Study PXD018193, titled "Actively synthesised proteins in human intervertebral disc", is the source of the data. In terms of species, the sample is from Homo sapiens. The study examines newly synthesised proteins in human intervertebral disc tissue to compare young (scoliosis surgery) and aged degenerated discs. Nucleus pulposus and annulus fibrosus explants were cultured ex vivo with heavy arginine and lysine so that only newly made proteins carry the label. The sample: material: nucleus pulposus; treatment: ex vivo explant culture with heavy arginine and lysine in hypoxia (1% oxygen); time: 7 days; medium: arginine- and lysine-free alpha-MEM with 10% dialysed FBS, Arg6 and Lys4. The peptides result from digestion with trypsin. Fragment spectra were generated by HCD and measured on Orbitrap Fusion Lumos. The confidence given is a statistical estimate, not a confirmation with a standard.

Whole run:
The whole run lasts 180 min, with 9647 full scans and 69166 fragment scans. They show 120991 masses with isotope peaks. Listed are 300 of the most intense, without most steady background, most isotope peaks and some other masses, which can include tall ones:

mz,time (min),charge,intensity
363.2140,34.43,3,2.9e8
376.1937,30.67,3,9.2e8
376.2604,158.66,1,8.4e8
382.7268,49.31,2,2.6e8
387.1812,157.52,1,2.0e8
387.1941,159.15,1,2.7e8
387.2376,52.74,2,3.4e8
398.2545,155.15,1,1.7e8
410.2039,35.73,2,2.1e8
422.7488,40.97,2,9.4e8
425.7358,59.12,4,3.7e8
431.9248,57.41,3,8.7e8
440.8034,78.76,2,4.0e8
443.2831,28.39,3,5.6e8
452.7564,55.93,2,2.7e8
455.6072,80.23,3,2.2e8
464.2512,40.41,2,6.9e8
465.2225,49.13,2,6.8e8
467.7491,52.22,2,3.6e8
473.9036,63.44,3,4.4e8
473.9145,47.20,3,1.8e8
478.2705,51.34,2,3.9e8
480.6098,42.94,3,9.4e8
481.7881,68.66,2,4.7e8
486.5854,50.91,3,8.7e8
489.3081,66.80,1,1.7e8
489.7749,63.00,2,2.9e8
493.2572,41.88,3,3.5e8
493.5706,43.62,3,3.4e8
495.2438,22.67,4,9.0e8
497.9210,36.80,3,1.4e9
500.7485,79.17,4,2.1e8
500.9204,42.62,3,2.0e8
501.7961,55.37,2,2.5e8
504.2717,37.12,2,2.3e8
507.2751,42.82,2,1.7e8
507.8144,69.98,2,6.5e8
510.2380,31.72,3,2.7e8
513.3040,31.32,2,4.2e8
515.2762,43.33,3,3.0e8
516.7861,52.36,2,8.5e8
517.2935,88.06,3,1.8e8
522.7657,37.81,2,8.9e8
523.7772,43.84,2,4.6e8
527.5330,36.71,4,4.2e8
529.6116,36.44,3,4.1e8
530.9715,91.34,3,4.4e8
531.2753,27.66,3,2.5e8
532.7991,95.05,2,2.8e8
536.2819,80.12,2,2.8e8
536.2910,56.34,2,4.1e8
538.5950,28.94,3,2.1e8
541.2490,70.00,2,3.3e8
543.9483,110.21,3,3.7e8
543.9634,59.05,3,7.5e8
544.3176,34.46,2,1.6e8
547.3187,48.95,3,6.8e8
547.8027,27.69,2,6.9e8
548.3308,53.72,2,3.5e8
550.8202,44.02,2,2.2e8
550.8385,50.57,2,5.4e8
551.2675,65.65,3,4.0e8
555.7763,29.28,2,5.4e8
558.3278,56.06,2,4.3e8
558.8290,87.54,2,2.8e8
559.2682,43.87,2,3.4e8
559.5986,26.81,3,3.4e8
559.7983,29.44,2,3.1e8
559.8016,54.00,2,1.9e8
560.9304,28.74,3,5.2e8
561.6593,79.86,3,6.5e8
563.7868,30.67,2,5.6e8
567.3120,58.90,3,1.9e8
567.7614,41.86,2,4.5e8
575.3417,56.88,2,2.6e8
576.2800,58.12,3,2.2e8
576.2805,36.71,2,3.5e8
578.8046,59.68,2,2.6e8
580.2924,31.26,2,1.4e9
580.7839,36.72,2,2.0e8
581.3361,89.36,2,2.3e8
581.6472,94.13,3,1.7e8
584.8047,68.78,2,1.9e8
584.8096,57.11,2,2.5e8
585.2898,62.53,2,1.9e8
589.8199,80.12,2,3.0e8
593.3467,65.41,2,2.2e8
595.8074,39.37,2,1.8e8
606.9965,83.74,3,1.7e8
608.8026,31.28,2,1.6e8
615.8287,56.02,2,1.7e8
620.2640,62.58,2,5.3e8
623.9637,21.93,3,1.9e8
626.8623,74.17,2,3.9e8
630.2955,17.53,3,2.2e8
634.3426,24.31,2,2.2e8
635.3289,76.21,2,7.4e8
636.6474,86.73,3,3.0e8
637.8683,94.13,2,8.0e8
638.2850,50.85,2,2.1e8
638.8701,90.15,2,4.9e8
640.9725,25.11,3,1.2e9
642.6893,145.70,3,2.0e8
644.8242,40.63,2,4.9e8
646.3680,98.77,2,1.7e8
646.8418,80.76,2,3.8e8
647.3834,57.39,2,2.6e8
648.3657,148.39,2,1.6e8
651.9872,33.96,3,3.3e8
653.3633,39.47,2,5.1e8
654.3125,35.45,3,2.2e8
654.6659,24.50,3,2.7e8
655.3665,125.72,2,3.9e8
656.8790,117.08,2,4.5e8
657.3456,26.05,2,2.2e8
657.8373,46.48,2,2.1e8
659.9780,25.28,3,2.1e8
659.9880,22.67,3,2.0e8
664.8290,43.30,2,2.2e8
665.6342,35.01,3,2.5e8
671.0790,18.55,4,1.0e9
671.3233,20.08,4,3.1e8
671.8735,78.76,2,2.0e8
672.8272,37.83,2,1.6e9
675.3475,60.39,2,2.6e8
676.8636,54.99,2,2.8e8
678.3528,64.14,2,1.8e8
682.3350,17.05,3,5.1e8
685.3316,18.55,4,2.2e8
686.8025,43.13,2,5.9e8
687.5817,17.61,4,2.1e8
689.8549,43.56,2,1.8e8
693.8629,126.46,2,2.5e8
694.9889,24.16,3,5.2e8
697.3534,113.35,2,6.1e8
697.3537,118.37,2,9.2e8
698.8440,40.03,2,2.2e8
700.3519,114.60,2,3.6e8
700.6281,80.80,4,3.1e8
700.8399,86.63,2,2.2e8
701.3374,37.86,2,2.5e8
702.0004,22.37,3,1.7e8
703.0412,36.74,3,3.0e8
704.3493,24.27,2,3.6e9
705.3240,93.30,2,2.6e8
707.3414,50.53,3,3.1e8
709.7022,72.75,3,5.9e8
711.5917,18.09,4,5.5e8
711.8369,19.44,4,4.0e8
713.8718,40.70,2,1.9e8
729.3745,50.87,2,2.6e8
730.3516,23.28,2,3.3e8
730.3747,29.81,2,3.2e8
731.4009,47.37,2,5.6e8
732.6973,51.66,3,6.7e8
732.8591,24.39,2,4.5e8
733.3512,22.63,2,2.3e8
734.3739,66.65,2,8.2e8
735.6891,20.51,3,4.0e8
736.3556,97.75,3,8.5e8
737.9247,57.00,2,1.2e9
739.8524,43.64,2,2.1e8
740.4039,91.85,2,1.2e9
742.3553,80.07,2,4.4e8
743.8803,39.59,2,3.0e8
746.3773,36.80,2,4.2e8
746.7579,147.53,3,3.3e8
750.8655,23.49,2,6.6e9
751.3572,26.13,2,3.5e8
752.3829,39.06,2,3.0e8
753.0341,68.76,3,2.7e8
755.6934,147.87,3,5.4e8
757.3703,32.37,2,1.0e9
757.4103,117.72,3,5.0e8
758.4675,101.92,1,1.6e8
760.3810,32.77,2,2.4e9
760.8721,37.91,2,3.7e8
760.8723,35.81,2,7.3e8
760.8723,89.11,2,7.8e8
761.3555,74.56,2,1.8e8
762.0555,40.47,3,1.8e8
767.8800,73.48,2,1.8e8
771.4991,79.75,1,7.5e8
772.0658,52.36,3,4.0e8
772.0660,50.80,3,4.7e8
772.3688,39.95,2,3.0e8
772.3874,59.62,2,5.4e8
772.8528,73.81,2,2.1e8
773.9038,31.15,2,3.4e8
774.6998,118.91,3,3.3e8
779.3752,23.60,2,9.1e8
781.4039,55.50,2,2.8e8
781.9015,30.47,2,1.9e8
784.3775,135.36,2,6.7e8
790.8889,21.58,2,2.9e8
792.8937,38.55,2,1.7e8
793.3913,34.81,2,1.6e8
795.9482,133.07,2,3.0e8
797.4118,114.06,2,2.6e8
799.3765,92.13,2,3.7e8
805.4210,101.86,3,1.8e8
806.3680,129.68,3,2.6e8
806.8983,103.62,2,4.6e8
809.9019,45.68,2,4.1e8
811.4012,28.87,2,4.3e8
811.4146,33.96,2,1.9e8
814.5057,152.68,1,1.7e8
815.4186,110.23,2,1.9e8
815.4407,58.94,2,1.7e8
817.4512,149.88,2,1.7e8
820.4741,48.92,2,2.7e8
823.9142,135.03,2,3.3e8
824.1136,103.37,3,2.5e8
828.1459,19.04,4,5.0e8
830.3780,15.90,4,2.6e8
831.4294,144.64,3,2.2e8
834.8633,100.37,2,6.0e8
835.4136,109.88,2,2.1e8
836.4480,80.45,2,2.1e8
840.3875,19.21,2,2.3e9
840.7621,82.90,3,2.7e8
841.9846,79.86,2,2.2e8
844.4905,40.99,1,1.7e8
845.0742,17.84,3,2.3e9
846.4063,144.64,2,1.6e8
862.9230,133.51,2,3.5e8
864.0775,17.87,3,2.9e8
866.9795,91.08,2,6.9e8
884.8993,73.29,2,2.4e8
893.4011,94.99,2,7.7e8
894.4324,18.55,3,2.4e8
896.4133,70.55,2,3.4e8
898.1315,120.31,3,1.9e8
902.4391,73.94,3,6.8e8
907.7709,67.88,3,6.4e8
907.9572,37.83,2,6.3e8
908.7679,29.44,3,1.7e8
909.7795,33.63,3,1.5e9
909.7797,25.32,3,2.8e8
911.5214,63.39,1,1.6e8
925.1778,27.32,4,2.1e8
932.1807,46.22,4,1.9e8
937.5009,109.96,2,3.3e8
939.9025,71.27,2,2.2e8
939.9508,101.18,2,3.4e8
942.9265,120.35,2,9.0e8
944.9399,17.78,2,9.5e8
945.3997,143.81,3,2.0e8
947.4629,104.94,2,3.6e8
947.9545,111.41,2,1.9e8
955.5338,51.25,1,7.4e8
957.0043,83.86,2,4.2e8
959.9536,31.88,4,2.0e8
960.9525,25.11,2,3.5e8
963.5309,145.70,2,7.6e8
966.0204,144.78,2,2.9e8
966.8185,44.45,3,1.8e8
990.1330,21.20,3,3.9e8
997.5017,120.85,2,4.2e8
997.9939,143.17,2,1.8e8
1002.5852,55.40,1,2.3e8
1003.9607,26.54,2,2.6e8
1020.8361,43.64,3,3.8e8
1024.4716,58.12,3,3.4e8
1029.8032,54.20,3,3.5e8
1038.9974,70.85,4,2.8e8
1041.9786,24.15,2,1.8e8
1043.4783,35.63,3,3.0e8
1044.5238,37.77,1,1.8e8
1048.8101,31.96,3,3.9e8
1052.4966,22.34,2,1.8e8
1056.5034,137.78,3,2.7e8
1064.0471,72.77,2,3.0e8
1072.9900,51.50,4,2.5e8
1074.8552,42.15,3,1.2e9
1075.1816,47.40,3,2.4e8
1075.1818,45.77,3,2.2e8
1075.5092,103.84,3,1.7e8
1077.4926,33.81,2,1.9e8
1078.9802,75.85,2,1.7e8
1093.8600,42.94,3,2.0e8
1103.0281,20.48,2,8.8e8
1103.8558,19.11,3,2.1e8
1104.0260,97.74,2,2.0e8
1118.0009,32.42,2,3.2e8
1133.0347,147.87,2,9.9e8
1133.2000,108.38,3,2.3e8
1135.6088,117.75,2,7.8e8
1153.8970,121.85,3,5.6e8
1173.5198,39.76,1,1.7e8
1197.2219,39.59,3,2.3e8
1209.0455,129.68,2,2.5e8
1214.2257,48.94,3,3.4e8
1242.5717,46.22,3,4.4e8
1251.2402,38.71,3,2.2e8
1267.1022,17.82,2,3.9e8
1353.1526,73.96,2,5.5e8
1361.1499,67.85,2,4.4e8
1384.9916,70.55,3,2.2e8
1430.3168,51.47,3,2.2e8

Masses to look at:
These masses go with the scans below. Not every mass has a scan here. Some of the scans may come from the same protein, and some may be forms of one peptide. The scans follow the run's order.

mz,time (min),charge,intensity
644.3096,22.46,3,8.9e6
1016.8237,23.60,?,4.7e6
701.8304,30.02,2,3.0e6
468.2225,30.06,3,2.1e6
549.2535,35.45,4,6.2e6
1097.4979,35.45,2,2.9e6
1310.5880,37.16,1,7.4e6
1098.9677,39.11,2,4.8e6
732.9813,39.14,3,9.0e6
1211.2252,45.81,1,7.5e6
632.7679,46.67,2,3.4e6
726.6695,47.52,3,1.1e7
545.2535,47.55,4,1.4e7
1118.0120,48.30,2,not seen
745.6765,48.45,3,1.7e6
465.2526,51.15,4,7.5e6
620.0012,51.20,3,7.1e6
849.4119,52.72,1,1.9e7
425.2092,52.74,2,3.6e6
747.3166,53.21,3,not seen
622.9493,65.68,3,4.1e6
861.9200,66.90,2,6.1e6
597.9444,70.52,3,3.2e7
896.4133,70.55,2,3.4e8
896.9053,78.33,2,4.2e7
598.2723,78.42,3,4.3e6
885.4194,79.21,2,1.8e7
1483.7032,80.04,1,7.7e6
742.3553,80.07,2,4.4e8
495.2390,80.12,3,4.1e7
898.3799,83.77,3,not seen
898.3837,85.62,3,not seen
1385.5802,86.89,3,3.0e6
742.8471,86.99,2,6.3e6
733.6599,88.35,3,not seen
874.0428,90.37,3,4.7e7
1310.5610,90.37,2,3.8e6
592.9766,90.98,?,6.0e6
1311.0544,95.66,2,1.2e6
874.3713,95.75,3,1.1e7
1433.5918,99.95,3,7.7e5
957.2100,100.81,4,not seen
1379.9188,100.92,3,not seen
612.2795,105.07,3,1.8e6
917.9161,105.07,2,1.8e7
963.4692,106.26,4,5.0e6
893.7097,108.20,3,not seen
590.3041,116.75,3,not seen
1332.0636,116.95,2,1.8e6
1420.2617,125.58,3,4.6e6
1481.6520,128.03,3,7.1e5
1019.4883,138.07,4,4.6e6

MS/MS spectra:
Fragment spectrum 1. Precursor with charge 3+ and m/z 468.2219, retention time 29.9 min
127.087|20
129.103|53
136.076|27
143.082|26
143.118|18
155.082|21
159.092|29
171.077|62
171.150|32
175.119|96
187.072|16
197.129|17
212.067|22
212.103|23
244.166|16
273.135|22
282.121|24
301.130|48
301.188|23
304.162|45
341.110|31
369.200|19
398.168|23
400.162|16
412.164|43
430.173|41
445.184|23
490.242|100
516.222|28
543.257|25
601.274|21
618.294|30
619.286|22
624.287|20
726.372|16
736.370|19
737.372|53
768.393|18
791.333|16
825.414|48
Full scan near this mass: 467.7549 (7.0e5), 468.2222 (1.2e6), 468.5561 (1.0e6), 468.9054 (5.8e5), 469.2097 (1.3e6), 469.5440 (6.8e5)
Hits:
- HYQ(deam)INQQWER, confident, 99%
Assigned peaks:
490.242 → y3
175.119 → y1
301.130 → b2
304.162 → y2
412.164 → b3-H2O
430.173 → b3
159.092 → immonium W
136.076 → immonium Y
543.257 → b4
273.135 → a2
601.274 → y4-NH3

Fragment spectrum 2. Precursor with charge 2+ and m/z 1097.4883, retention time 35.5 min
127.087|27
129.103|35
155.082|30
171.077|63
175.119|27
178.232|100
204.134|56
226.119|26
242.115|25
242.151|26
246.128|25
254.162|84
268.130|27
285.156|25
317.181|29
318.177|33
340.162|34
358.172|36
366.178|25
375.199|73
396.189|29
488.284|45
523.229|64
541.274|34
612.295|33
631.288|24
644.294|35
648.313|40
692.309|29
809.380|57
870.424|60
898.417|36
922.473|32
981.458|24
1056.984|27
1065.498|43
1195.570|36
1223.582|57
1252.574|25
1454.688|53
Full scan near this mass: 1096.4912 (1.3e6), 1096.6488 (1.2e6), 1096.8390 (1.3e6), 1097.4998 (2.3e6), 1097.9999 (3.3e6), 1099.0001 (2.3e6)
Hits:
- RPHETGGYM(ox)LEC(cam)VC(cam)LGNGK, probable, 90%
Assigned peaks:
254.162 → b2
375.199 → y4
523.229 → b9²⁺
870.424 → a8
1223.582 → b11-CH4SO
204.134 → y2
488.284 → y5
1065.498 → parent-CH4SO²⁺
648.313 → y6
898.417 → b8
358.172 → y4-NH3
644.294 → b11²⁺
129.103 → y1-H2O
318.177 → y3
285.156 → internal-LGN
631.288 → y6-NH3
981.458 → b9-CH4SO

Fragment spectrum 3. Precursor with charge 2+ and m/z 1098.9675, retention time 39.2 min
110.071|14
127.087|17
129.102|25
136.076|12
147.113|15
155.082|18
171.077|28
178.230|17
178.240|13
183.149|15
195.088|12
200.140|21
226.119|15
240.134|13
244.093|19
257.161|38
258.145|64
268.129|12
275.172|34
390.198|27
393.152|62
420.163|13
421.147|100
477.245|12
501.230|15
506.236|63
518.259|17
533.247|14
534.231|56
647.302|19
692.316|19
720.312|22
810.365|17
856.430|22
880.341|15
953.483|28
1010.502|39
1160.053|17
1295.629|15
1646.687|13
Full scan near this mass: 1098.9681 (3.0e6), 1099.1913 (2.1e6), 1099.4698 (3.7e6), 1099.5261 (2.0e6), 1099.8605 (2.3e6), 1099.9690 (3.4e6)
Hits:
- QDGHLWC(cam)STTSNYEQDQK, probable, 90%
Assigned peaks:
421.147 → b4-NH3
258.145 → y2-NH3
534.231 → b5-NH3
257.161 → y2-H2O
275.172 → y2
390.198 → y3
129.102 → y1-H2O
720.312 → b6-NH3
244.093 → b2
647.302 → y5
810.365 → y6
518.259 → y4
501.230 → y4-NH3
147.113 → y1
880.341 → b7-NH3
110.071 → immonium H
533.247 → b5-H2O
1646.687 → y13
420.163 → b4-H2O
136.076 → immonium Y
195.088 → internal-GH

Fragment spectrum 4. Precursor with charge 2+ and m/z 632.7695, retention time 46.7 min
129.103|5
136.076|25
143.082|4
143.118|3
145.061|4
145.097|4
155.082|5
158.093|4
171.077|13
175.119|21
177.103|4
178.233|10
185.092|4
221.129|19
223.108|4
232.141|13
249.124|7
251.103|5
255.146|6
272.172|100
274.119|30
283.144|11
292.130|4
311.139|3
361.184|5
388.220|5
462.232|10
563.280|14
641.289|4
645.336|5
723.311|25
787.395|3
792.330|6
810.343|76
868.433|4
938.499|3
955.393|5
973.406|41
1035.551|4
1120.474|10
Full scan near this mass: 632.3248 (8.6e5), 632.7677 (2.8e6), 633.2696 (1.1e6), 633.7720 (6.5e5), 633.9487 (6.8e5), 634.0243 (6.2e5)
Hits:
- (carb)-TFYSC(cam)TTEGR, probable, 85%
Assigned peaks:
810.343 → y7
973.406 → y8
274.119 → b2-H2O
723.311 → y6
136.076 → immonium Y
175.119 → y1
563.280 → y5
232.141 → y2
283.144 → internal-FY-CO
462.232 → y4
1120.474 → y9
792.330 → y7-H2O
955.393 → y8-H2O
251.103 → internal-YS
361.184 → y3
292.130 → b2
158.093 → y1-NH3
145.061 → b1
223.108 → internal-YS-CO
311.139 → internal-FY

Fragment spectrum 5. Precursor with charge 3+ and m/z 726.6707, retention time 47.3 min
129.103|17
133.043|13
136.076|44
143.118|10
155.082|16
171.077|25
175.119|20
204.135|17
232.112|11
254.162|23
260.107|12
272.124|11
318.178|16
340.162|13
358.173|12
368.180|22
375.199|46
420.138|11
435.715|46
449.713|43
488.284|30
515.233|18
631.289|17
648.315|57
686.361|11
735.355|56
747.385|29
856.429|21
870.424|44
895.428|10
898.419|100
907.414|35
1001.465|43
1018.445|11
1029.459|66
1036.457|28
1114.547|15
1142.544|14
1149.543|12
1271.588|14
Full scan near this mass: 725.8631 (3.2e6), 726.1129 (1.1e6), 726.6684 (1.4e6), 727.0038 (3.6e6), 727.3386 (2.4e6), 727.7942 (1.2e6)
Against scan 2, this peptide measures about 15.97 Da lighter. Recurring here: scan 2's b2, b8, y2, y3, y4, y5 and y6. Shifted by that mass, divided by the ion's charge: scan 2's b9²⁺ to 515.233.
Hits:
- RPHETGGYMLEC(cam)VC(cam)LGNGK, confident, 99%
Assigned peaks:
898.419 → b8
1029.459 → b9
648.315 → y6
735.355 → b7
375.199 → y4
870.424 → a8
136.076 → immonium Y
1001.465 → a9
449.713 → b8²⁺
907.414 → y8
488.284 → y5
747.385 → y7
1036.457 → y9
254.162 → b2
368.180 → b7²⁺
515.233 → b9²⁺
204.135 → y2
631.289 → y6-NH3
129.103 → y1-H2O
318.178 → y3
1114.547 → a10
1271.588 → b11
1142.544 → b10
133.043 → immonium C(cam)
358.173 → y4-NH3
1149.543 → y10
260.107 → internal-C(cam)V
232.112 → internal-C(cam)V-CO
420.138 → internal-C(cam)VC(cam)
1018.445 → y9-H2O

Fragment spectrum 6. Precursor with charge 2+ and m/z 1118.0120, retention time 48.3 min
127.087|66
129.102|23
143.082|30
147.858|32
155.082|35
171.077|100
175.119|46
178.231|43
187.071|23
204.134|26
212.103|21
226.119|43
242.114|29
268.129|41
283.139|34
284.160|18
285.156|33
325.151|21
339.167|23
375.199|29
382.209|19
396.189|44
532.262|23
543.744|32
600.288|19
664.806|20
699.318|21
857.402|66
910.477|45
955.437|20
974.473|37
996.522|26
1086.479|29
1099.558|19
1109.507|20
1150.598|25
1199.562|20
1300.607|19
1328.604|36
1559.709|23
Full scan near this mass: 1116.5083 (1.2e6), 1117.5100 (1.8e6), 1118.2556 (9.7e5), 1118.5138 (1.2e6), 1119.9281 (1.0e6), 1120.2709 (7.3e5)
Hits: no reliable match

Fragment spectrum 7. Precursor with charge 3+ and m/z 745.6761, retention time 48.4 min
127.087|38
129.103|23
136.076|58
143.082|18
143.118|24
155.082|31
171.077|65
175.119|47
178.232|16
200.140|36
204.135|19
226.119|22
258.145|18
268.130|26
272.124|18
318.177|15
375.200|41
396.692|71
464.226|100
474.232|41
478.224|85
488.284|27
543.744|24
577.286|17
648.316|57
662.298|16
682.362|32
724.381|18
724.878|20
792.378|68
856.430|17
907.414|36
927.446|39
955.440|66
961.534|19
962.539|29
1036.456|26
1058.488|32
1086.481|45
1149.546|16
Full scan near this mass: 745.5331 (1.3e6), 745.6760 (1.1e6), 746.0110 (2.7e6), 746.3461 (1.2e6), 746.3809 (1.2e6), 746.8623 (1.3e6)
Hits:
- RPH(cam)ETGGYMLEC(cam)VC(cam)LGNGK, possible, 40%
- (cam)-RPHETGGYMLEC(cam)VC(cam)LGNGK, unlikely, 20%
- RPHE(cam)TGGYMLEC(cam)VC(cam)LGNGK, unlikely, 5%
Assigned peaks (best match):
478.224 → b8²⁺
396.692 → b7²⁺
792.378 → b7
955.440 → b8
136.076 → immonium Y
648.316 → y6
1086.481 → b9
375.200 → y4
927.446 → a8
907.414 → y8
1058.488 → a9
488.284 → y5
1036.456 → y9
543.744 → b9²⁺
129.103 → y1-H2O
204.135 → y2
577.286 → b4
1149.546 → y10
318.177 → y3

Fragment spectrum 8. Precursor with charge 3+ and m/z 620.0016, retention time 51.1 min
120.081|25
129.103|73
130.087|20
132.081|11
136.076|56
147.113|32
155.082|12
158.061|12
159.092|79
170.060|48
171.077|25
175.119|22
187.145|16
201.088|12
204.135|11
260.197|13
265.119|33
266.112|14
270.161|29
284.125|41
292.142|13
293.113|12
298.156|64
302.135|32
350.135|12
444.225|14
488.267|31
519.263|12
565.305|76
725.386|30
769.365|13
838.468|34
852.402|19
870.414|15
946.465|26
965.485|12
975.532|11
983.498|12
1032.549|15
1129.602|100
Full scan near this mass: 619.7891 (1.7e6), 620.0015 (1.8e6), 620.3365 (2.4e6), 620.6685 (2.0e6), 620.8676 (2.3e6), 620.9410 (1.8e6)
Hits:
- WKEATIPGHLNSYTIK, confident, 99%
Assigned peaks:
1129.602 → y10
159.092 → immonium W
565.305 → y10²⁺
129.103 → y1-H2O
298.156 → b2-NH3
136.076 → immonium Y
284.125 → internal-EAT-H2O
838.468 → y7
265.119 → internal-YT
147.113 → y1
302.135 → internal-EAT
488.267 → y8²⁺
725.386 → y6
130.087 → y1-NH3
1032.549 → y9
444.225 → b3
260.197 → y2
292.142 → internal-PGH
201.088 → internal-EA
155.082 → internal-PG
975.532 → y8

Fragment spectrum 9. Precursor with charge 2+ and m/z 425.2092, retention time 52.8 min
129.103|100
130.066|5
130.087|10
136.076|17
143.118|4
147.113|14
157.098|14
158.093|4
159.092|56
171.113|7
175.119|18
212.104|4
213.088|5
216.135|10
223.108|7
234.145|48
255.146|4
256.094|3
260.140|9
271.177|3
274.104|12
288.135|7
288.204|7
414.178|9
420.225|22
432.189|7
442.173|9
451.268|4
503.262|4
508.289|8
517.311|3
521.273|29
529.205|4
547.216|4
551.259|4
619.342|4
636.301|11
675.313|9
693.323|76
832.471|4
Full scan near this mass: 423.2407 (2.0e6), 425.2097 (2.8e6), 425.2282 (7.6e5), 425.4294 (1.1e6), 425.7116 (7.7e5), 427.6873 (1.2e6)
Hits:
- (carb)-IGDTWSK, probable, 90%
Assigned peaks:
129.103 → a1
693.323 → y6
159.092 → immonium W
234.145 → y2
521.273 → y4
420.225 → y3
147.113 → y1
157.098 → b1
274.104 → internal-GDT
636.301 → y5
216.135 → y2-H2O
130.087 → y1-NH3
675.313 → y6-H2O
260.140 → internal-TW-CO
288.135 → internal-TW
503.262 → y4-H2O
256.094 → internal-GDT-H2O

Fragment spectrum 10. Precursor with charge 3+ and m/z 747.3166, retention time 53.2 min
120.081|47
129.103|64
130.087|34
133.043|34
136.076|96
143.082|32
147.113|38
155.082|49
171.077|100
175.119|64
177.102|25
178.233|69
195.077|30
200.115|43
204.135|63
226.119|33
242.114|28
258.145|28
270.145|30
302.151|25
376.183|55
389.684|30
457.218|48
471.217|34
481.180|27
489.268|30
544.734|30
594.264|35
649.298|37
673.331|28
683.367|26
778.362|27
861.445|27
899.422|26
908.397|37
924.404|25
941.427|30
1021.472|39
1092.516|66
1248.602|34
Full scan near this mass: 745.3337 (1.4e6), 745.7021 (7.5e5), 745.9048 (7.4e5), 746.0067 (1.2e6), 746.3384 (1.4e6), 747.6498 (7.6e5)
Hits:
- (carb)-QDGHLWC(cam)STTSNYEQDQK, unlikely, 35%
Assigned peaks:
136.076 → immonium Y
129.103 → y1-H2O
147.113 → y1
594.264 → b5
133.043 → immonium C(cam)
130.087 → y1-NH3
258.145 → y2-NH3
481.180 → b4
924.404 → y7

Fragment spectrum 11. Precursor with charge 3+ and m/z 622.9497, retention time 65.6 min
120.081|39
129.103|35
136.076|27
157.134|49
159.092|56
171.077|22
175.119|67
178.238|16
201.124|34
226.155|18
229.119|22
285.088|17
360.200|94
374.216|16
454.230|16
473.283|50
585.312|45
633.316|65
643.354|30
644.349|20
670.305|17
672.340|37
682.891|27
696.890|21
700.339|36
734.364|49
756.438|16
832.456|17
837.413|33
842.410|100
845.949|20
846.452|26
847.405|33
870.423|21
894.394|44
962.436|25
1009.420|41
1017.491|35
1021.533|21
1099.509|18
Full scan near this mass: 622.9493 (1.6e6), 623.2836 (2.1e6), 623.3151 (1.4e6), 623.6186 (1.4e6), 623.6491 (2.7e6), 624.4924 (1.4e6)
Hits:
- PKDSMIWDC(cam)TC(cam)IGAGR, confident, 99%
Assigned peaks:
360.200 → y4
175.119 → y1
633.316 → y6
159.092 → immonium W
473.283 → y5
734.364 → y7
894.394 → y8
1009.420 → y9
672.340 → b6
644.349 → a6
226.155 → b2

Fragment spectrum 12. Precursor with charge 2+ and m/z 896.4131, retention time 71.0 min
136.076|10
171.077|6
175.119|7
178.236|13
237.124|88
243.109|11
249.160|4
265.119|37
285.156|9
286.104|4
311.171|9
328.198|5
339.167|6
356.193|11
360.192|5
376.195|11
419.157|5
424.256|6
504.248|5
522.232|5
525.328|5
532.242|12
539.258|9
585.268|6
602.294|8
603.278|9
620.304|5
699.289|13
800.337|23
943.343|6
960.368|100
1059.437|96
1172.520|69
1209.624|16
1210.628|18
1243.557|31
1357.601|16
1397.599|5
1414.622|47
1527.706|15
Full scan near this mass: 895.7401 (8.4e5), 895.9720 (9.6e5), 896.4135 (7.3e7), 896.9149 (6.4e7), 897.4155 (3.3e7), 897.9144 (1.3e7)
Hits:
- TYLGNALVC(cam)TC(cam)YGGSR, confident, 99%
Assigned peaks:
960.368 → y8
1059.437 → y9
237.124 → a2
1172.520 → y10
1414.622 → y13
265.119 → b2
1243.557 → y11
800.337 → y7
1357.601 → y12
1527.706 → y14
699.289 → y6
532.242 → b5-NH3
243.109 → internal-GNA
376.195 → y4
356.193 → internal-LGNA
136.076 → immonium Y
539.258 → y5
285.156 → internal-LGN
603.278 → b6-NH3
602.294 → b6-H2O
175.119 → y1
943.343 → y8-NH3
620.304 → b6
1397.599 → y13-NH3
522.232 → y5-NH3
360.192 → b3-H2O

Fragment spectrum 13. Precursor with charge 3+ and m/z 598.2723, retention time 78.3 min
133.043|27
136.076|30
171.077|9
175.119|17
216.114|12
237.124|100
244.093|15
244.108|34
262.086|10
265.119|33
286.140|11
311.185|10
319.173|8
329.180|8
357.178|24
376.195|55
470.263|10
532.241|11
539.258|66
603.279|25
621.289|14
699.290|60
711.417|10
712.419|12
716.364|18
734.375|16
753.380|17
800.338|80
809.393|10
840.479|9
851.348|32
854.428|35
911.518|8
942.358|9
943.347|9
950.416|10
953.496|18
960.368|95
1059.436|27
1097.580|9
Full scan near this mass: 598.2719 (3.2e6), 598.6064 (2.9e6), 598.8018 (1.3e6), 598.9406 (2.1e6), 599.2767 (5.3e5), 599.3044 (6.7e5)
Against scan 12, the neutral mass is about 0.98 Da heavier. The peaks in common include that scan's b2, y1, y4, y5, y6, y7, y8 and y9. Moved by the same mass: that scan's b6 to 621.289.
Hits:
- TYLGN(deam)ALVC(cam)TC(cam)YGGSR, probable, 95%
Assigned peaks:
237.124 → a2
960.368 → y8
800.338 → y7
539.258 → y5
699.290 → y6
376.195 → y4
265.119 → b2
136.076 → immonium Y
1059.436 → y9
133.043 → immonium C(cam)
603.279 → b6-H2O
357.178 → internal-LGN(deam)A
716.364 → b7-H2O
175.119 → y1
734.375 → b7
244.093 → internal-GN(deam)A
621.289 → b6
286.140 → internal-LGN(deam)
532.241 → b5-H2O
262.086 → internal-C(cam)T
942.358 → y8-H2O
943.347 → y8-NH3
319.173 → y3

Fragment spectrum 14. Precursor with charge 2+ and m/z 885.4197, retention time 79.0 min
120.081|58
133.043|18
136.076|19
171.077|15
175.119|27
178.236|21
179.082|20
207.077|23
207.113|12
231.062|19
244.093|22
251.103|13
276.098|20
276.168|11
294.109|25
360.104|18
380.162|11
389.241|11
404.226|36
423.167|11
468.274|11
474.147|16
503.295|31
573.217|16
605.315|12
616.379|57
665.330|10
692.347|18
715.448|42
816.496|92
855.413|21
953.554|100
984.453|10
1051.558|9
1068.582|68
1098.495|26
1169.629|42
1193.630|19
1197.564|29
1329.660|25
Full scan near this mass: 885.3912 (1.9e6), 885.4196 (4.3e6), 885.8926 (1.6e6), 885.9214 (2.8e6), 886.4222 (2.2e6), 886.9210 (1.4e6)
Hits:
- (carb)-YSFC(cam)TDHTVLVQTR, probable, 90%
Assigned peaks:
953.554 → y8
816.496 → y7
1068.582 → y9
120.081 → immonium F
616.379 → y5
1169.629 → y10
715.448 → y6
404.226 → y3
503.295 → y4
175.119 → y1
1329.660 → y11
294.109 → b2
207.077 → b1
276.098 → b2-H2O
179.082 → a1
136.076 → immonium Y
133.043 → immonium C(cam)
423.167 → b3-H2O
276.168 → y2
468.274 → y8-H2O²⁺
665.330 → y11²⁺
1051.558 → y9-NH3

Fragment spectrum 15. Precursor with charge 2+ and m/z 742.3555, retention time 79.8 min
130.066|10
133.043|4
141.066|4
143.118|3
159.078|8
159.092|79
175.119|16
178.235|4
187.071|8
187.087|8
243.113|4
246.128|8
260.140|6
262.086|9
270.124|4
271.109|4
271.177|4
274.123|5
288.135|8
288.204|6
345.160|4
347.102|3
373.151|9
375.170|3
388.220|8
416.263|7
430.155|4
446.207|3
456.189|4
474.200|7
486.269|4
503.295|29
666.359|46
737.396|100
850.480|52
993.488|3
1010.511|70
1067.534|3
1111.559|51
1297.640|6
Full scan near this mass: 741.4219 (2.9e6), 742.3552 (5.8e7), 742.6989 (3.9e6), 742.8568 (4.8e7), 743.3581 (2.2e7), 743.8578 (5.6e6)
Hits:
- GEWTC(cam)IAYSQLR, confident, 99%
Assigned peaks:
737.396 → y6
159.092 → immonium W
1010.511 → y8
850.480 → y7
1111.559 → y9
666.359 → y5
503.295 → y4
175.119 → y1
373.151 → b3
262.086 → internal-TC(cam)
187.071 → b2
246.128 → internal-C(cam)I-CO
288.135 → internal-WT
159.078 → a2
474.200 → b4
416.263 → y3
288.204 → y2
1297.640 → y10
260.140 → internal-WT-CO
274.123 → internal-C(cam)I
456.189 → b4-H2O
270.124 → internal-WT-H2O
345.160 → a3
271.177 → y2-NH3
486.269 → y4-NH3
133.043 → immonium C(cam)
375.170 → internal-TC(cam)I
993.488 → y8-NH3
446.207 → a4

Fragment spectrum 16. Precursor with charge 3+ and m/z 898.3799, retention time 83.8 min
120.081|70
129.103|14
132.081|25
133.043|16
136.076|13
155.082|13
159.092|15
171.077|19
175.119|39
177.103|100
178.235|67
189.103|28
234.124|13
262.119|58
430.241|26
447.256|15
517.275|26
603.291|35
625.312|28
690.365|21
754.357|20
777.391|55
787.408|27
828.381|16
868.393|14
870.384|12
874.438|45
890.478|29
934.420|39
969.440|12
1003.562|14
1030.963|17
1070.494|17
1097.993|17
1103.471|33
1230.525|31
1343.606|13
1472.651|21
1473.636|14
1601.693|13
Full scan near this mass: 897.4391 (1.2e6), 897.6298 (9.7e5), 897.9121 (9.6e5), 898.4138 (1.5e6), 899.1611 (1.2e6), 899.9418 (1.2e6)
Hits:
- (cam)-FGFC(cam)PM(ox)AAHEEIC(cam)TTNEGVMYR, possible, 55%
- (cam)-FGFC(cam)P(ox)MAAHEEIC(cam)TTNEGVMYR, unlikely, 15%
Assigned peaks (best match):
177.103 → a1
120.081 → immonium F
262.119 → b2
175.119 → y1
1230.525 → y10
625.312 → y5
1472.651 → y12
754.357 → y6
1070.494 → y9
133.043 → immonium C(cam)
868.393 → y7
1343.606 → y11
234.124 → a2
1601.693 → y13
136.076 → immonium Y
969.440 → y8

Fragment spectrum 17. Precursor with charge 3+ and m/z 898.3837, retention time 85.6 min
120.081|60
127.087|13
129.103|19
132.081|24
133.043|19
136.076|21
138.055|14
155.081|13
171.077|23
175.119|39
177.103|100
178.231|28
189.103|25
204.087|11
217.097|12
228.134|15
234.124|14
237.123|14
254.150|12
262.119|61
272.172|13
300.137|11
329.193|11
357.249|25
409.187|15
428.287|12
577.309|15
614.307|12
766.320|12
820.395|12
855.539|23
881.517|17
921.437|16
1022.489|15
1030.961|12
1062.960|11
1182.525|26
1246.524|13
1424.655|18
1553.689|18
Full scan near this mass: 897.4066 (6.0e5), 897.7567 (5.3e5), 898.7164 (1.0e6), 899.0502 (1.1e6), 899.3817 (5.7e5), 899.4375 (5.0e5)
Hits:
- (cam)-FGFC(cam)PMAAHEEIC(cam)TTNEGVM(ox)YR, unlikely, 35%
Assigned peaks:
177.103 → a1
262.119 → b2
120.081 → immonium F
175.119 → y1
1182.525 → y10-CH4SO
136.076 → immonium Y
133.043 → immonium C(cam)
1553.689 → y13-CH4SO
1424.655 → y12-CH4SO
1022.489 → y9-CH4SO
577.309 → y5-CH4SO
409.187 → b3
234.124 → a2
1246.524 → y10
1030.961 → y18-CH4SO²⁺
820.395 → y7-CH4SO
1062.960 → y18²⁺
300.137 → internal-PMA

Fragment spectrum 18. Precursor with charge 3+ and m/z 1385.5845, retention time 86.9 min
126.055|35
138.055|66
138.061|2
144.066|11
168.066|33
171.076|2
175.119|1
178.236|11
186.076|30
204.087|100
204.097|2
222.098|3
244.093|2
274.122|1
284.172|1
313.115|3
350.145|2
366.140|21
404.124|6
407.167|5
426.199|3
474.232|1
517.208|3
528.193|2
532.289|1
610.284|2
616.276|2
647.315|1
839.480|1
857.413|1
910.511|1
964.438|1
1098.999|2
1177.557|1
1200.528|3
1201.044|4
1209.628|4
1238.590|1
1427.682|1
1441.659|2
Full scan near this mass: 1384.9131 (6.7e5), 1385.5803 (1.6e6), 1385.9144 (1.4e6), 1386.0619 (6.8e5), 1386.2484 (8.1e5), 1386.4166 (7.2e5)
Hits:
- DQC(cam)IVDDITYNVNDTFHK carrying about 1956 Da of N-glycan of unsettled composition, taking the precursor as the M+2 isotope peak, probable, 90%
Assigned peaks:
204.087 → HexNAc
138.055 → HexNAc fragment
168.066 → HexNAc-2H2O
186.076 → HexNAc-H2O
366.140 → HexHexNAc
144.066 → HexNAc fragment
404.124 → b3
517.208 → b4
1200.528 → Y1²⁺
244.093 → b2
528.193 → Hex2HexNAc
1098.999 → Y0²⁺
616.276 → b5
1238.590 → y10
647.315 → y5
274.122 → internal-C(cam)I
532.289 → y4
284.172 → y2

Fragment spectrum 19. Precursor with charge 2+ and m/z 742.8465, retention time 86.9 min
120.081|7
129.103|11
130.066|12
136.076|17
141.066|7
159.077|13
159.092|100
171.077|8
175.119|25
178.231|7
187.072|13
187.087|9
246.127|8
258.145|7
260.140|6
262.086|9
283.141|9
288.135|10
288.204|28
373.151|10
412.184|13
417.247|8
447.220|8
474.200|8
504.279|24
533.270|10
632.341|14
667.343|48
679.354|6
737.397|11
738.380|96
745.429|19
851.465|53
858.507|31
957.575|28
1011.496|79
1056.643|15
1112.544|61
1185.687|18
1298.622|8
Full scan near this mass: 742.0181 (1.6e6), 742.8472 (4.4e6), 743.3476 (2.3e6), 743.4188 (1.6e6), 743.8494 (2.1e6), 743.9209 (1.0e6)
Against scan 15, the neutral mass is about 0.98 Da heavier. Shared peaks include that scan's b2, b3, b4, y1 and y2. Moved by the same mass: that scan's y3 to 417.247, y4 to 504.279, y5 to 667.343, y6 to 738.380, y7 to 851.465.
Hits:
- GEWTC(cam)IAYSQ(deam)LR, confident, 99%
Assigned peaks:
159.092 → immonium W
738.380 → y6
1011.496 → y8
1112.544 → y9
851.465 → y7
667.343 → y5
288.204 → y2
175.119 → y1
504.279 → y4
136.076 → immonium Y
159.077 → a2
187.072 → b2
288.135 → internal-WT
373.151 → b3
262.086 → internal-TC(cam)
474.200 → b4
417.247 → y3
1298.622 → y10
260.140 → internal-WT-CO

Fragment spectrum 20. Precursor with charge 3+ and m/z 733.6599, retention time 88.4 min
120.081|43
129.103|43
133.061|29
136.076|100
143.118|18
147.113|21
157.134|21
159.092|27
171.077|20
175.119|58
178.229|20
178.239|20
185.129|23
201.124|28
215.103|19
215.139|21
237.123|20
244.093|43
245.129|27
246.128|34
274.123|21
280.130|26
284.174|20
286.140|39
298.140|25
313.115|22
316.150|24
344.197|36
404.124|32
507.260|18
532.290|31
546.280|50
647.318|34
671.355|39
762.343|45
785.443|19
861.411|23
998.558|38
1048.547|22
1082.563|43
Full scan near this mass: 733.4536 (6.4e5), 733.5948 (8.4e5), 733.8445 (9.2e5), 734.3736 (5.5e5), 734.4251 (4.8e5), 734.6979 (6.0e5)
Hits:
- DQC(cam)IVDDITYN(deam)VN(deam)DTFHK, possible, 55%
- DQC(cam)IVDDITYNVN(deam)DTFHK at M+1, unlikely, 20%
Assigned peaks (best match):
136.076 → immonium Y
762.343 → y6
129.103 → y1-H2O
244.093 → b2
120.081 → immonium F
647.318 → y5
404.124 → b3
532.290 → y4
861.411 → y7
147.113 → y1
284.174 → y2

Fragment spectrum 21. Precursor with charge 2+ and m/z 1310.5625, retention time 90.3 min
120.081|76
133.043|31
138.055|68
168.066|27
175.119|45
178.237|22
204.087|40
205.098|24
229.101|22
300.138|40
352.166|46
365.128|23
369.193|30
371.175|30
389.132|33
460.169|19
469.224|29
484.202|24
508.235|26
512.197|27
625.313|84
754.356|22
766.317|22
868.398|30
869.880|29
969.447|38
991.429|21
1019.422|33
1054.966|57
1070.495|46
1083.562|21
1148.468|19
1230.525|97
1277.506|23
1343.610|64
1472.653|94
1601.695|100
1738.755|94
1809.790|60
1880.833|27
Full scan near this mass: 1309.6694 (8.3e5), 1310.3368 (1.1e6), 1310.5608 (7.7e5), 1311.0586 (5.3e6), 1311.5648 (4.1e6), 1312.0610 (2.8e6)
Hits:
- FGFC(cam)PMAAHEEIC(cam)TTNEGVMYR, confident, 99%
Assigned peaks:
1601.695 → y13
1230.525 → y10
1472.653 → y12
1738.755 → y14
625.313 → y5
120.081 → immonium F
1343.610 → y11
1809.790 → y15
1054.966 → y18²⁺
352.166 → b3
1070.495 → y9
175.119 → y1
300.138 → internal-PMA
969.447 → y8
389.132 → internal-C(cam)PM
1019.422 → b9
133.043 → immonium C(cam)
371.175 → internal-PMAA
868.398 → y7
869.880 → y14²⁺
469.224 → y3
1880.833 → y16
512.197 → b4
508.235 → internal-PMAAH
205.098 → b2
484.202 → a4
1277.506 → b11
365.128 → internal-GFC(cam)
754.356 → y6
229.101 → internal-PM
991.429 → a9
1148.468 → b10
460.169 → internal-C(cam)PMA

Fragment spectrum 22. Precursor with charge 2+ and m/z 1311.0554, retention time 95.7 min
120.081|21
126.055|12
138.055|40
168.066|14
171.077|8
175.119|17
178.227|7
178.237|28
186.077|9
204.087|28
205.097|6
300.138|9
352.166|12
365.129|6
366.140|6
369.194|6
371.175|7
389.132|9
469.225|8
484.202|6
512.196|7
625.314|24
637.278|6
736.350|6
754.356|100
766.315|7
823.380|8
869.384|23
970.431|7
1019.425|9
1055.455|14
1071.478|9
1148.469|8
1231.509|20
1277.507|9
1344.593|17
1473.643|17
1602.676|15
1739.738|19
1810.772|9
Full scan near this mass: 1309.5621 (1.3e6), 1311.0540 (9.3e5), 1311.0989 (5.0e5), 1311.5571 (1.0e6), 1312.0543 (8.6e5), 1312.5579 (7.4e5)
Compared with scan 21, the neutral mass is about 0.99 Da heavier. The peaks in common include scan 21's b4, b9, b10, b11, y1, y3, y5 and y6. Shifted by that mass: that scan's y7 to 869.384, y8 to 970.431, y9 to 1071.478, y10 to 1231.509, y11 to 1344.593.
Hits:
- FGFC(cam)PMAAHEEIC(cam)TTN(deam)EGVMYR, confident, 99%
Assigned peaks:
754.356 → y6
625.314 → y5
869.384 → y7
120.081 → immonium F
1231.509 → y10
1739.738 → y14
175.119 → y1
1473.643 → y12
1344.593 → y11
1602.676 → y13
1055.455 → y18²⁺
352.166 → b3
1019.425 → b9
1071.478 → y9
1277.507 → b11
1810.772 → y15
300.138 → internal-PMA
389.132 → internal-C(cam)PM
469.225 → y3
1148.469 → b10
970.431 → y8
371.175 → internal-PMAA
512.196 → b4
736.350 → y6-H2O
365.129 → internal-GFC(cam)
637.278 → internal-PMAAHE
205.097 → b2
484.202 → a4

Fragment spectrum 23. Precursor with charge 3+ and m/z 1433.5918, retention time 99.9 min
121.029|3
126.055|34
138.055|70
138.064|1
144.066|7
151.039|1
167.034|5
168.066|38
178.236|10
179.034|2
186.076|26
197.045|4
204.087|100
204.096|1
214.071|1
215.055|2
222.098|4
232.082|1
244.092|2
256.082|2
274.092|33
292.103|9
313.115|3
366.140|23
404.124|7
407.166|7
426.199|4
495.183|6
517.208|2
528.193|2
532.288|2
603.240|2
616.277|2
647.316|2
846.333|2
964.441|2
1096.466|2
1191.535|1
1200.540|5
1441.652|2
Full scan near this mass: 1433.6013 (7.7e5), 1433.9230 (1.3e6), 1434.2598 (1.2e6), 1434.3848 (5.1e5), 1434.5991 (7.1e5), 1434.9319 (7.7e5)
Hits: no peptide assigned

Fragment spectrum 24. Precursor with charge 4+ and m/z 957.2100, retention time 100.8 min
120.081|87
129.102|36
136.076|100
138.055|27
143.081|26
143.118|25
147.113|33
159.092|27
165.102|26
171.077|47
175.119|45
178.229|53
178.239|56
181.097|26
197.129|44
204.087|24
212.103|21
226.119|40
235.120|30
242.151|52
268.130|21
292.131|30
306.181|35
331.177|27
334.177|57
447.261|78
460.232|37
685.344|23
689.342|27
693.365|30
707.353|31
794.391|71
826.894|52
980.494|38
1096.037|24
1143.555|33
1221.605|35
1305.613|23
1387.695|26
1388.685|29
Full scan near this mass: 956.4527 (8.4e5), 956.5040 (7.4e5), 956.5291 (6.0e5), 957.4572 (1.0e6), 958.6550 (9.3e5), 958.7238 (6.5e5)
Hits:
- AAVYQPQPHPQPPPYGHC(cam)VTDSGVVYSVGMQW(diox)LK, unlikely, 35%
Assigned peaks:
136.076 → immonium Y
794.391 → y6
334.177 → internal-AVY
242.151 → b3
980.494 → y8
460.232 → internal-PQPH
129.102 → y1-H2O
1143.555 → y9
147.113 → y1
159.092 → immonium W
143.081 → b2
685.344 → internal-PQPHPQ

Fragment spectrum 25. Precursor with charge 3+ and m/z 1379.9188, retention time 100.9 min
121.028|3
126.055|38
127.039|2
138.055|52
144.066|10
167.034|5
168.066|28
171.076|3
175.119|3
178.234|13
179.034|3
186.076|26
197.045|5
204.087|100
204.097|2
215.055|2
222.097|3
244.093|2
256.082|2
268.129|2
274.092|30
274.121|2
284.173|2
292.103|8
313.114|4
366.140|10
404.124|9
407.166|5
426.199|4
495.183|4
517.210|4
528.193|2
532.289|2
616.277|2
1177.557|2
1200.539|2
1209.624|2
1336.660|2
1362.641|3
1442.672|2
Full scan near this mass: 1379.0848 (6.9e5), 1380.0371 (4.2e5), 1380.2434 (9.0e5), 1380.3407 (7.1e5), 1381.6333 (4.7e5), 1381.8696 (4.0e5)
Hits: unidentified

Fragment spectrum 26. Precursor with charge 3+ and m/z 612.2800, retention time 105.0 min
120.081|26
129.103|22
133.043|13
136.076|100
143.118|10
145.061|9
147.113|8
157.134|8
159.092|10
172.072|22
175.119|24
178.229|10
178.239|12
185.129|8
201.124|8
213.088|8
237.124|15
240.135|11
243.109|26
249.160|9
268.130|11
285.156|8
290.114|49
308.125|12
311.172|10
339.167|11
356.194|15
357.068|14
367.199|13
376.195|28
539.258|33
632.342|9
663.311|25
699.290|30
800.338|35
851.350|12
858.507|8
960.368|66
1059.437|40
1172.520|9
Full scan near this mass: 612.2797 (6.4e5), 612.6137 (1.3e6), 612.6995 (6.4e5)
Against scan 12, the neutral mass is about 43.01 Da heavier. Shared peaks include that scan's y1, y4, y5, y6, y7, y8, y9 and y10. Shifted by that mass: that scan's b2 to 308.125, b6 to 663.311.
Hits:
- (carb)-TYLGNALVC(cam)TC(cam)YGGSR, probable, 90%
Assigned peaks:
136.076 → immonium Y
960.368 → y8
290.114 → b2-H2O
1059.437 → y9
800.338 → y7
539.258 → y5
699.290 → y6
376.195 → y4
243.109 → internal-GNA
663.311 → b6
175.119 → y1
172.072 → internal-GN
356.194 → internal-LGNA
133.043 → immonium C(cam)
308.125 → b2
145.061 → b1
1172.520 → y10
285.156 → internal-LGN
185.129 → internal-AL
157.134 → internal-AL-CO

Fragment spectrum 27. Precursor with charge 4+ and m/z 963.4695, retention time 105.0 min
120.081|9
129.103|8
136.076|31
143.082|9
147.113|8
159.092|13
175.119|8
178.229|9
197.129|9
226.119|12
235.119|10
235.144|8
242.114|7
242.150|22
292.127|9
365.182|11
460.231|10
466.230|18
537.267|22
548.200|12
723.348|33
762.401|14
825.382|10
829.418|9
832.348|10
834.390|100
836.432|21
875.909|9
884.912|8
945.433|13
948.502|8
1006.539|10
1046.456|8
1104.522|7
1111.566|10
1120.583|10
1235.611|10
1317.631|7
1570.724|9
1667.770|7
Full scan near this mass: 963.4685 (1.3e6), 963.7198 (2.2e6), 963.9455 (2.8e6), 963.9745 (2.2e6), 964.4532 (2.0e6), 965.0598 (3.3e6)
Hits:
- AAVYQPQPHPQPPPYGH(cam)C(cam)VTDSGVVYSVGMQWLK, unlikely, 25%
Assigned peaks:
136.076 → immonium Y
242.150 → b3
762.401 → y6
159.092 → immonium W
1111.566 → y9
460.231 → internal-PQPH
143.082 → b2
147.113 → y1
948.502 → y8
129.103 → y1-H2O
1317.631 → y23²⁺

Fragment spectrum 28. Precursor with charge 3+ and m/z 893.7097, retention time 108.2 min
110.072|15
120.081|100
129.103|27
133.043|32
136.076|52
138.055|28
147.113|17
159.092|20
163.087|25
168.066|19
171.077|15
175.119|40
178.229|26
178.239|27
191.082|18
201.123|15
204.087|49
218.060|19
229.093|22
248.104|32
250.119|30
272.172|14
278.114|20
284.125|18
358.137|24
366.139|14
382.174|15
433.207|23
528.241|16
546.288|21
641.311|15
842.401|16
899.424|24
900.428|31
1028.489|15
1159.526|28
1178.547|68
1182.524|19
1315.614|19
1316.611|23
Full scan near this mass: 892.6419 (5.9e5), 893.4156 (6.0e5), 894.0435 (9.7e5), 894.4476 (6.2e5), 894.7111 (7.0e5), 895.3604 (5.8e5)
Hits: no confident match

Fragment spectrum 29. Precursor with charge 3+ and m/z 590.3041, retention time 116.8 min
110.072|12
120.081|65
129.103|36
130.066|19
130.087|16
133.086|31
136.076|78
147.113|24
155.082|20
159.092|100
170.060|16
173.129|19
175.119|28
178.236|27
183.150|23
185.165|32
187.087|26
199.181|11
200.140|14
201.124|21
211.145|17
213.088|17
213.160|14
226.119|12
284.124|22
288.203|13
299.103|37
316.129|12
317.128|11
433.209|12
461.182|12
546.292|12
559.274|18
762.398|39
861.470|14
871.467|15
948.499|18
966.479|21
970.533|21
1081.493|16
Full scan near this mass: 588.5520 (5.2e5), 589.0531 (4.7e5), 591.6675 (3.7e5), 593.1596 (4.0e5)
Hits:
- VTDSGVVYSVGMQWLK, probable, 90%
Assigned peaks:
159.092 → immonium W
136.076 → immonium Y
762.398 → y6
129.103 → y1-H2O
147.113 → y1
201.124 → b2
173.129 → a2
559.274 → b6
948.499 → y8
130.087 → y1-NH3
861.470 → y7
317.128 → internal-GMQ

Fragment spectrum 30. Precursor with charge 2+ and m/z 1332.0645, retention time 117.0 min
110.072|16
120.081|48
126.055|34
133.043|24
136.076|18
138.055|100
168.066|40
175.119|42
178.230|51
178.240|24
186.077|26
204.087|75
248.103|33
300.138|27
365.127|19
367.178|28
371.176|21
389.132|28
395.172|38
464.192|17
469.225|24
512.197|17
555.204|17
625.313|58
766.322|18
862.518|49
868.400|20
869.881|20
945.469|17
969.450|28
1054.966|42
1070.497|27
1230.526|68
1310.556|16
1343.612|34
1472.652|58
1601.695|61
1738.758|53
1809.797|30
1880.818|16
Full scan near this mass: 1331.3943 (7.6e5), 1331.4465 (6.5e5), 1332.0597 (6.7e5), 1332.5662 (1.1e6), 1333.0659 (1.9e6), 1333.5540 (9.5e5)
Against scan 21, the neutral mass is about 43.00 Da heavier. Recurring here: that scan's y11, y12, y13, y14, y14²⁺, y15, y16 and y18²⁺. Moved by the same mass: scan 21's b2 to 248.103, b3 to 395.172, b4 to 555.204.
Hits:
- (carb)-FGFC(cam)PMAAHEEIC(cam)TTNEGVMYR, probable, 85%
Assigned peaks:
1230.526 → y10
1601.695 → y13
1472.652 → y12
625.313 → y5
1738.758 → y14
120.081 → immonium F
1054.966 → y18²⁺
175.119 → y1
395.172 → b3
1343.612 → y11
248.103 → b2
1809.797 → y15
969.450 → y8
389.132 → internal-C(cam)PM
367.178 → a3
300.138 → internal-PMA
1070.497 → y9
469.225 → y3
133.043 → immonium C(cam)
371.176 → internal-PMAA
868.400 → y7
869.881 → y14²⁺
365.127 → internal-GFC(cam)
136.076 → immonium Y
555.204 → b4
1880.818 → y16
110.072 → immonium H

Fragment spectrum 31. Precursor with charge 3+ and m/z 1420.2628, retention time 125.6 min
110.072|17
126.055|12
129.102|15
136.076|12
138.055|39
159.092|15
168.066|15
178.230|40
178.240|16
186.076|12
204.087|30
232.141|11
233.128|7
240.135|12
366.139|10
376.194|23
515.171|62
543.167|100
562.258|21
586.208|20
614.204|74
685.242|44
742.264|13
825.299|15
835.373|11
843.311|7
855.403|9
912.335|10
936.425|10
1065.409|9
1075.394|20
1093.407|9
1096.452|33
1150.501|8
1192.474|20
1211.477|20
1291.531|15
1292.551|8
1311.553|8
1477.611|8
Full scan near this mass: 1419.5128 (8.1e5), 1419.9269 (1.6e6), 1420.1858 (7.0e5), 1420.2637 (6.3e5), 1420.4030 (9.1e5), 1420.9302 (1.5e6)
Hits:
- C(cam)FDHAAGTSYVVGETWEKPYQ(deam)GWM(ox)MVDC(cam)TC(cam)LGEGSGR, possible, 40%
- C(cam)FDHAAGTSYVVGETWEKPYQGWMM(ox)VDC(cam)TC(cam)LGEGSGR at M+1, unlikely, 10%
- C(cam)FDHAAGTSYVVGETWEKPYQGWM(ox)MVDC(cam)TC(cam)LGEGSGR at M+1, unlikely, 5%
Assigned peaks (best match):
1096.452 → y10
376.194 → y4
562.258 → y6
1211.477 → y11
110.072 → immonium H
159.092 → immonium W
136.076 → immonium Y
835.373 → y8
232.141 → y2
936.425 → y9

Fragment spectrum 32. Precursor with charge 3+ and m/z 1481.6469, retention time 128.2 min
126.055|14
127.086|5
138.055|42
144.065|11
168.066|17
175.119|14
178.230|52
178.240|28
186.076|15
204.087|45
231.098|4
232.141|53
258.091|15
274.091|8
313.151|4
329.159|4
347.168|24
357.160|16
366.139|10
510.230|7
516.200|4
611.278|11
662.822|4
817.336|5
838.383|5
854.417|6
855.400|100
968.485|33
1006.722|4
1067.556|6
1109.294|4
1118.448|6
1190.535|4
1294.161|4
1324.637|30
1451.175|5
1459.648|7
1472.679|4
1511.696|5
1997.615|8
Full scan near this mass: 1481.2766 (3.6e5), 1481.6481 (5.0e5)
Hits:
- QMLC(cam)TC(cam)LGN(deam)GVSC(cam)QETAVTQTYGGNSNGEPC(cam)VLPFTYN(deam)GR, unlikely, 20%
- QMLC(cam)TC(cam)LGNGVSC(cam)QETAVTQTYGGNSN(deam)GEPC(cam)VLPFTYN(deam)GR, unlikely, 15%
- QMLC(cam)TC(cam)LGNGVSC(cam)QETAVTQTYGGNSNGEPC(cam)VLPFTYN(deam)GR at M+1, unlikely, 15%
- QMLC(cam)TC(cam)LGNGVSC(cam)QETAVTQTYGGN(deam)SNGEPC(cam)VLPFTYN(deam)GR, unlikely, 5%
Assigned peaks (best match):
855.400 → y7
232.141 → y2
968.485 → y8
1324.637 → y11
347.168 → y3
357.160 → internal-PC(cam)V
258.091 → internal-PC(cam)
175.119 → y1
611.278 → y5
510.230 → y4
1118.448 → b10-H2O
1067.556 → y9
516.200 → b4-NH3
231.098 → internal-ET
329.159 → y3-H2O
662.822 → y11²⁺

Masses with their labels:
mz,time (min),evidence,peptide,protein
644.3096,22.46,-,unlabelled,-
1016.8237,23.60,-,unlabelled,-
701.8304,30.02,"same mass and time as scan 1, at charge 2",HYQ(deam)INQQWER,FN1
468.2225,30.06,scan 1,HYQ(deam)INQQWER,FN1
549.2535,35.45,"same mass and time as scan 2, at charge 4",RPHETGGYM(ox)LEC(cam)VC(cam)LGNGK,FN1
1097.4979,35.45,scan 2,RPHETGGYM(ox)LEC(cam)VC(cam)LGNGK,FN1
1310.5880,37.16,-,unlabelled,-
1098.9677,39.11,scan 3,QDGHLWC(cam)STTSNYEQDQK,FN1
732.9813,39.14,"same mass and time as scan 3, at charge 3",QDGHLWC(cam)STTSNYEQDQK,FN1
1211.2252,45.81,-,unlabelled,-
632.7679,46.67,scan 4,(carb)-TFYSC(cam)TTEGR,FN1
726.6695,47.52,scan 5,RPHETGGYMLEC(cam)VC(cam)LGNGK,FN1
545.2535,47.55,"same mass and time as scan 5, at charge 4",RPHETGGYMLEC(cam)VC(cam)LGNGK,FN1
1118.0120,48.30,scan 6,unlabelled,-
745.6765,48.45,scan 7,RPH(cam)ETGGYMLEC(cam)VC(cam)LGNGK (only a guess),"FN1, if the peptide is right"
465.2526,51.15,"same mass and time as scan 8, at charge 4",WKEATIPGHLNSYTIK,FN1
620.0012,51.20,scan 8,WKEATIPGHLNSYTIK,FN1
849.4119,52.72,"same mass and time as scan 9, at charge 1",(carb)-IGDTWSK,FN1
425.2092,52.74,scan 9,(carb)-IGDTWSK,FN1
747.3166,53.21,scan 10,(carb)-QDGHLWC(cam)STTSNYEQDQK (only a guess),"FN1, if the peptide is right"
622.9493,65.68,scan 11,PKDSMIWDC(cam)TC(cam)IGAGR,FN1
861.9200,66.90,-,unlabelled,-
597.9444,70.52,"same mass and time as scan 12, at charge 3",TYLGNALVC(cam)TC(cam)YGGSR,FN1
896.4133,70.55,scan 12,TYLGNALVC(cam)TC(cam)YGGSR,FN1
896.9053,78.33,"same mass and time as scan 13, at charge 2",TYLGN(deam)ALVC(cam)TC(cam)YGGSR,FN1
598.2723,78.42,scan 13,TYLGN(deam)ALVC(cam)TC(cam)YGGSR,FN1
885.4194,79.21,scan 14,(carb)-YSFC(cam)TDHTVLVQTR,FN1
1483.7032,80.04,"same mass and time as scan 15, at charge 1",GEWTC(cam)IAYSQLR,FN1
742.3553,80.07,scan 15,GEWTC(cam)IAYSQLR,FN1
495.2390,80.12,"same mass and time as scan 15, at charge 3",GEWTC(cam)IAYSQLR,FN1
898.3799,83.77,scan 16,(cam)-FGFC(cam)PM(ox)AAHEEIC(cam)TTNEGVMYR (uncertain),"FN1, if the peptide is right"
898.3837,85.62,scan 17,(cam)-FGFC(cam)PMAAHEEIC(cam)TTNEGVM(ox)YR (only a guess),"FN1, if the peptide is right"
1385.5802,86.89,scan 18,"DQC(cam)IVDDITYNVNDTFHK, glycosylated (about 1956 Da of glycan, composition uncertain), taking the precursor as the M+2 isotope peak",FN1
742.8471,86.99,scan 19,GEWTC(cam)IAYSQ(deam)LR,FN1
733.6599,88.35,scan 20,DQC(cam)IVDDITYN(deam)VN(deam)DTFHK (uncertain),"FN1, if the peptide is right"
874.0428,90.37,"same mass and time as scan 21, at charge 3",FGFC(cam)PMAAHEEIC(cam)TTNEGVMYR,FN1
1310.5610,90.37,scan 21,FGFC(cam)PMAAHEEIC(cam)TTNEGVMYR,FN1
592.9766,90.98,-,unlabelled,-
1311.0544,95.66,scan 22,FGFC(cam)PMAAHEEIC(cam)TTN(deam)EGVMYR,FN1
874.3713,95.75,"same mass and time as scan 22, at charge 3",FGFC(cam)PMAAHEEIC(cam)TTN(deam)EGVMYR,FN1
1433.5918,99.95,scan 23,unlabelled,-
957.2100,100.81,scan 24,AAVYQPQPHPQPPPYGHC(cam)VTDSGVVYSVGMQW(diox)LK (only a guess),"FN1, if the peptide is right"
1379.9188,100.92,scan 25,unlabelled,-
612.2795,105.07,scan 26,(carb)-TYLGNALVC(cam)TC(cam)YGGSR,FN1
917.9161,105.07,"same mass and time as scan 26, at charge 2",(carb)-TYLGNALVC(cam)TC(cam)YGGSR,FN1
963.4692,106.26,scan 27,AAVYQPQPHPQPPPYGH(cam)C(cam)VTDSGVVYSVGMQWLK (only a guess),"FN1, if the peptide is right"
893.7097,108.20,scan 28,unlabelled,-
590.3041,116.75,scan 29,VTDSGVVYSVGMQWLK,FN1
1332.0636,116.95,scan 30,(carb)-FGFC(cam)PMAAHEEIC(cam)TTNEGVMYR,FN1
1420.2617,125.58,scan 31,C(cam)FDHAAGTSYVVGETWEKPYQ(deam)GWM(ox)MVDC(cam)TC(cam)LGEGSGR (only a guess),"FN1, if the peptide is right"
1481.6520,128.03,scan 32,QMLC(cam)TC(cam)LGN(deam)GVSC(cam)QETAVTQTYGGNSNGEPC(cam)VLPFTYN(deam)GR (only a guess),"FN1, if the peptide is right"
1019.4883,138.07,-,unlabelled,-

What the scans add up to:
- Scans 1, 2, 3, 4, 5, 8, 9, 11, 12, 13, 14, 15, 18, 19, 21, 22, 26, 29 and 30: 13 peptides of Fibronectin (FN1, P02751). These scans cover residues 58-83, 115-130, 156-174, 242-248, 309-324, 370-411, 458-479, 504-533 and 654-669 of its 2477 residues. Scans 7, 10, 16, 17, 20, 24, 27, 31 and 32 may belong here too.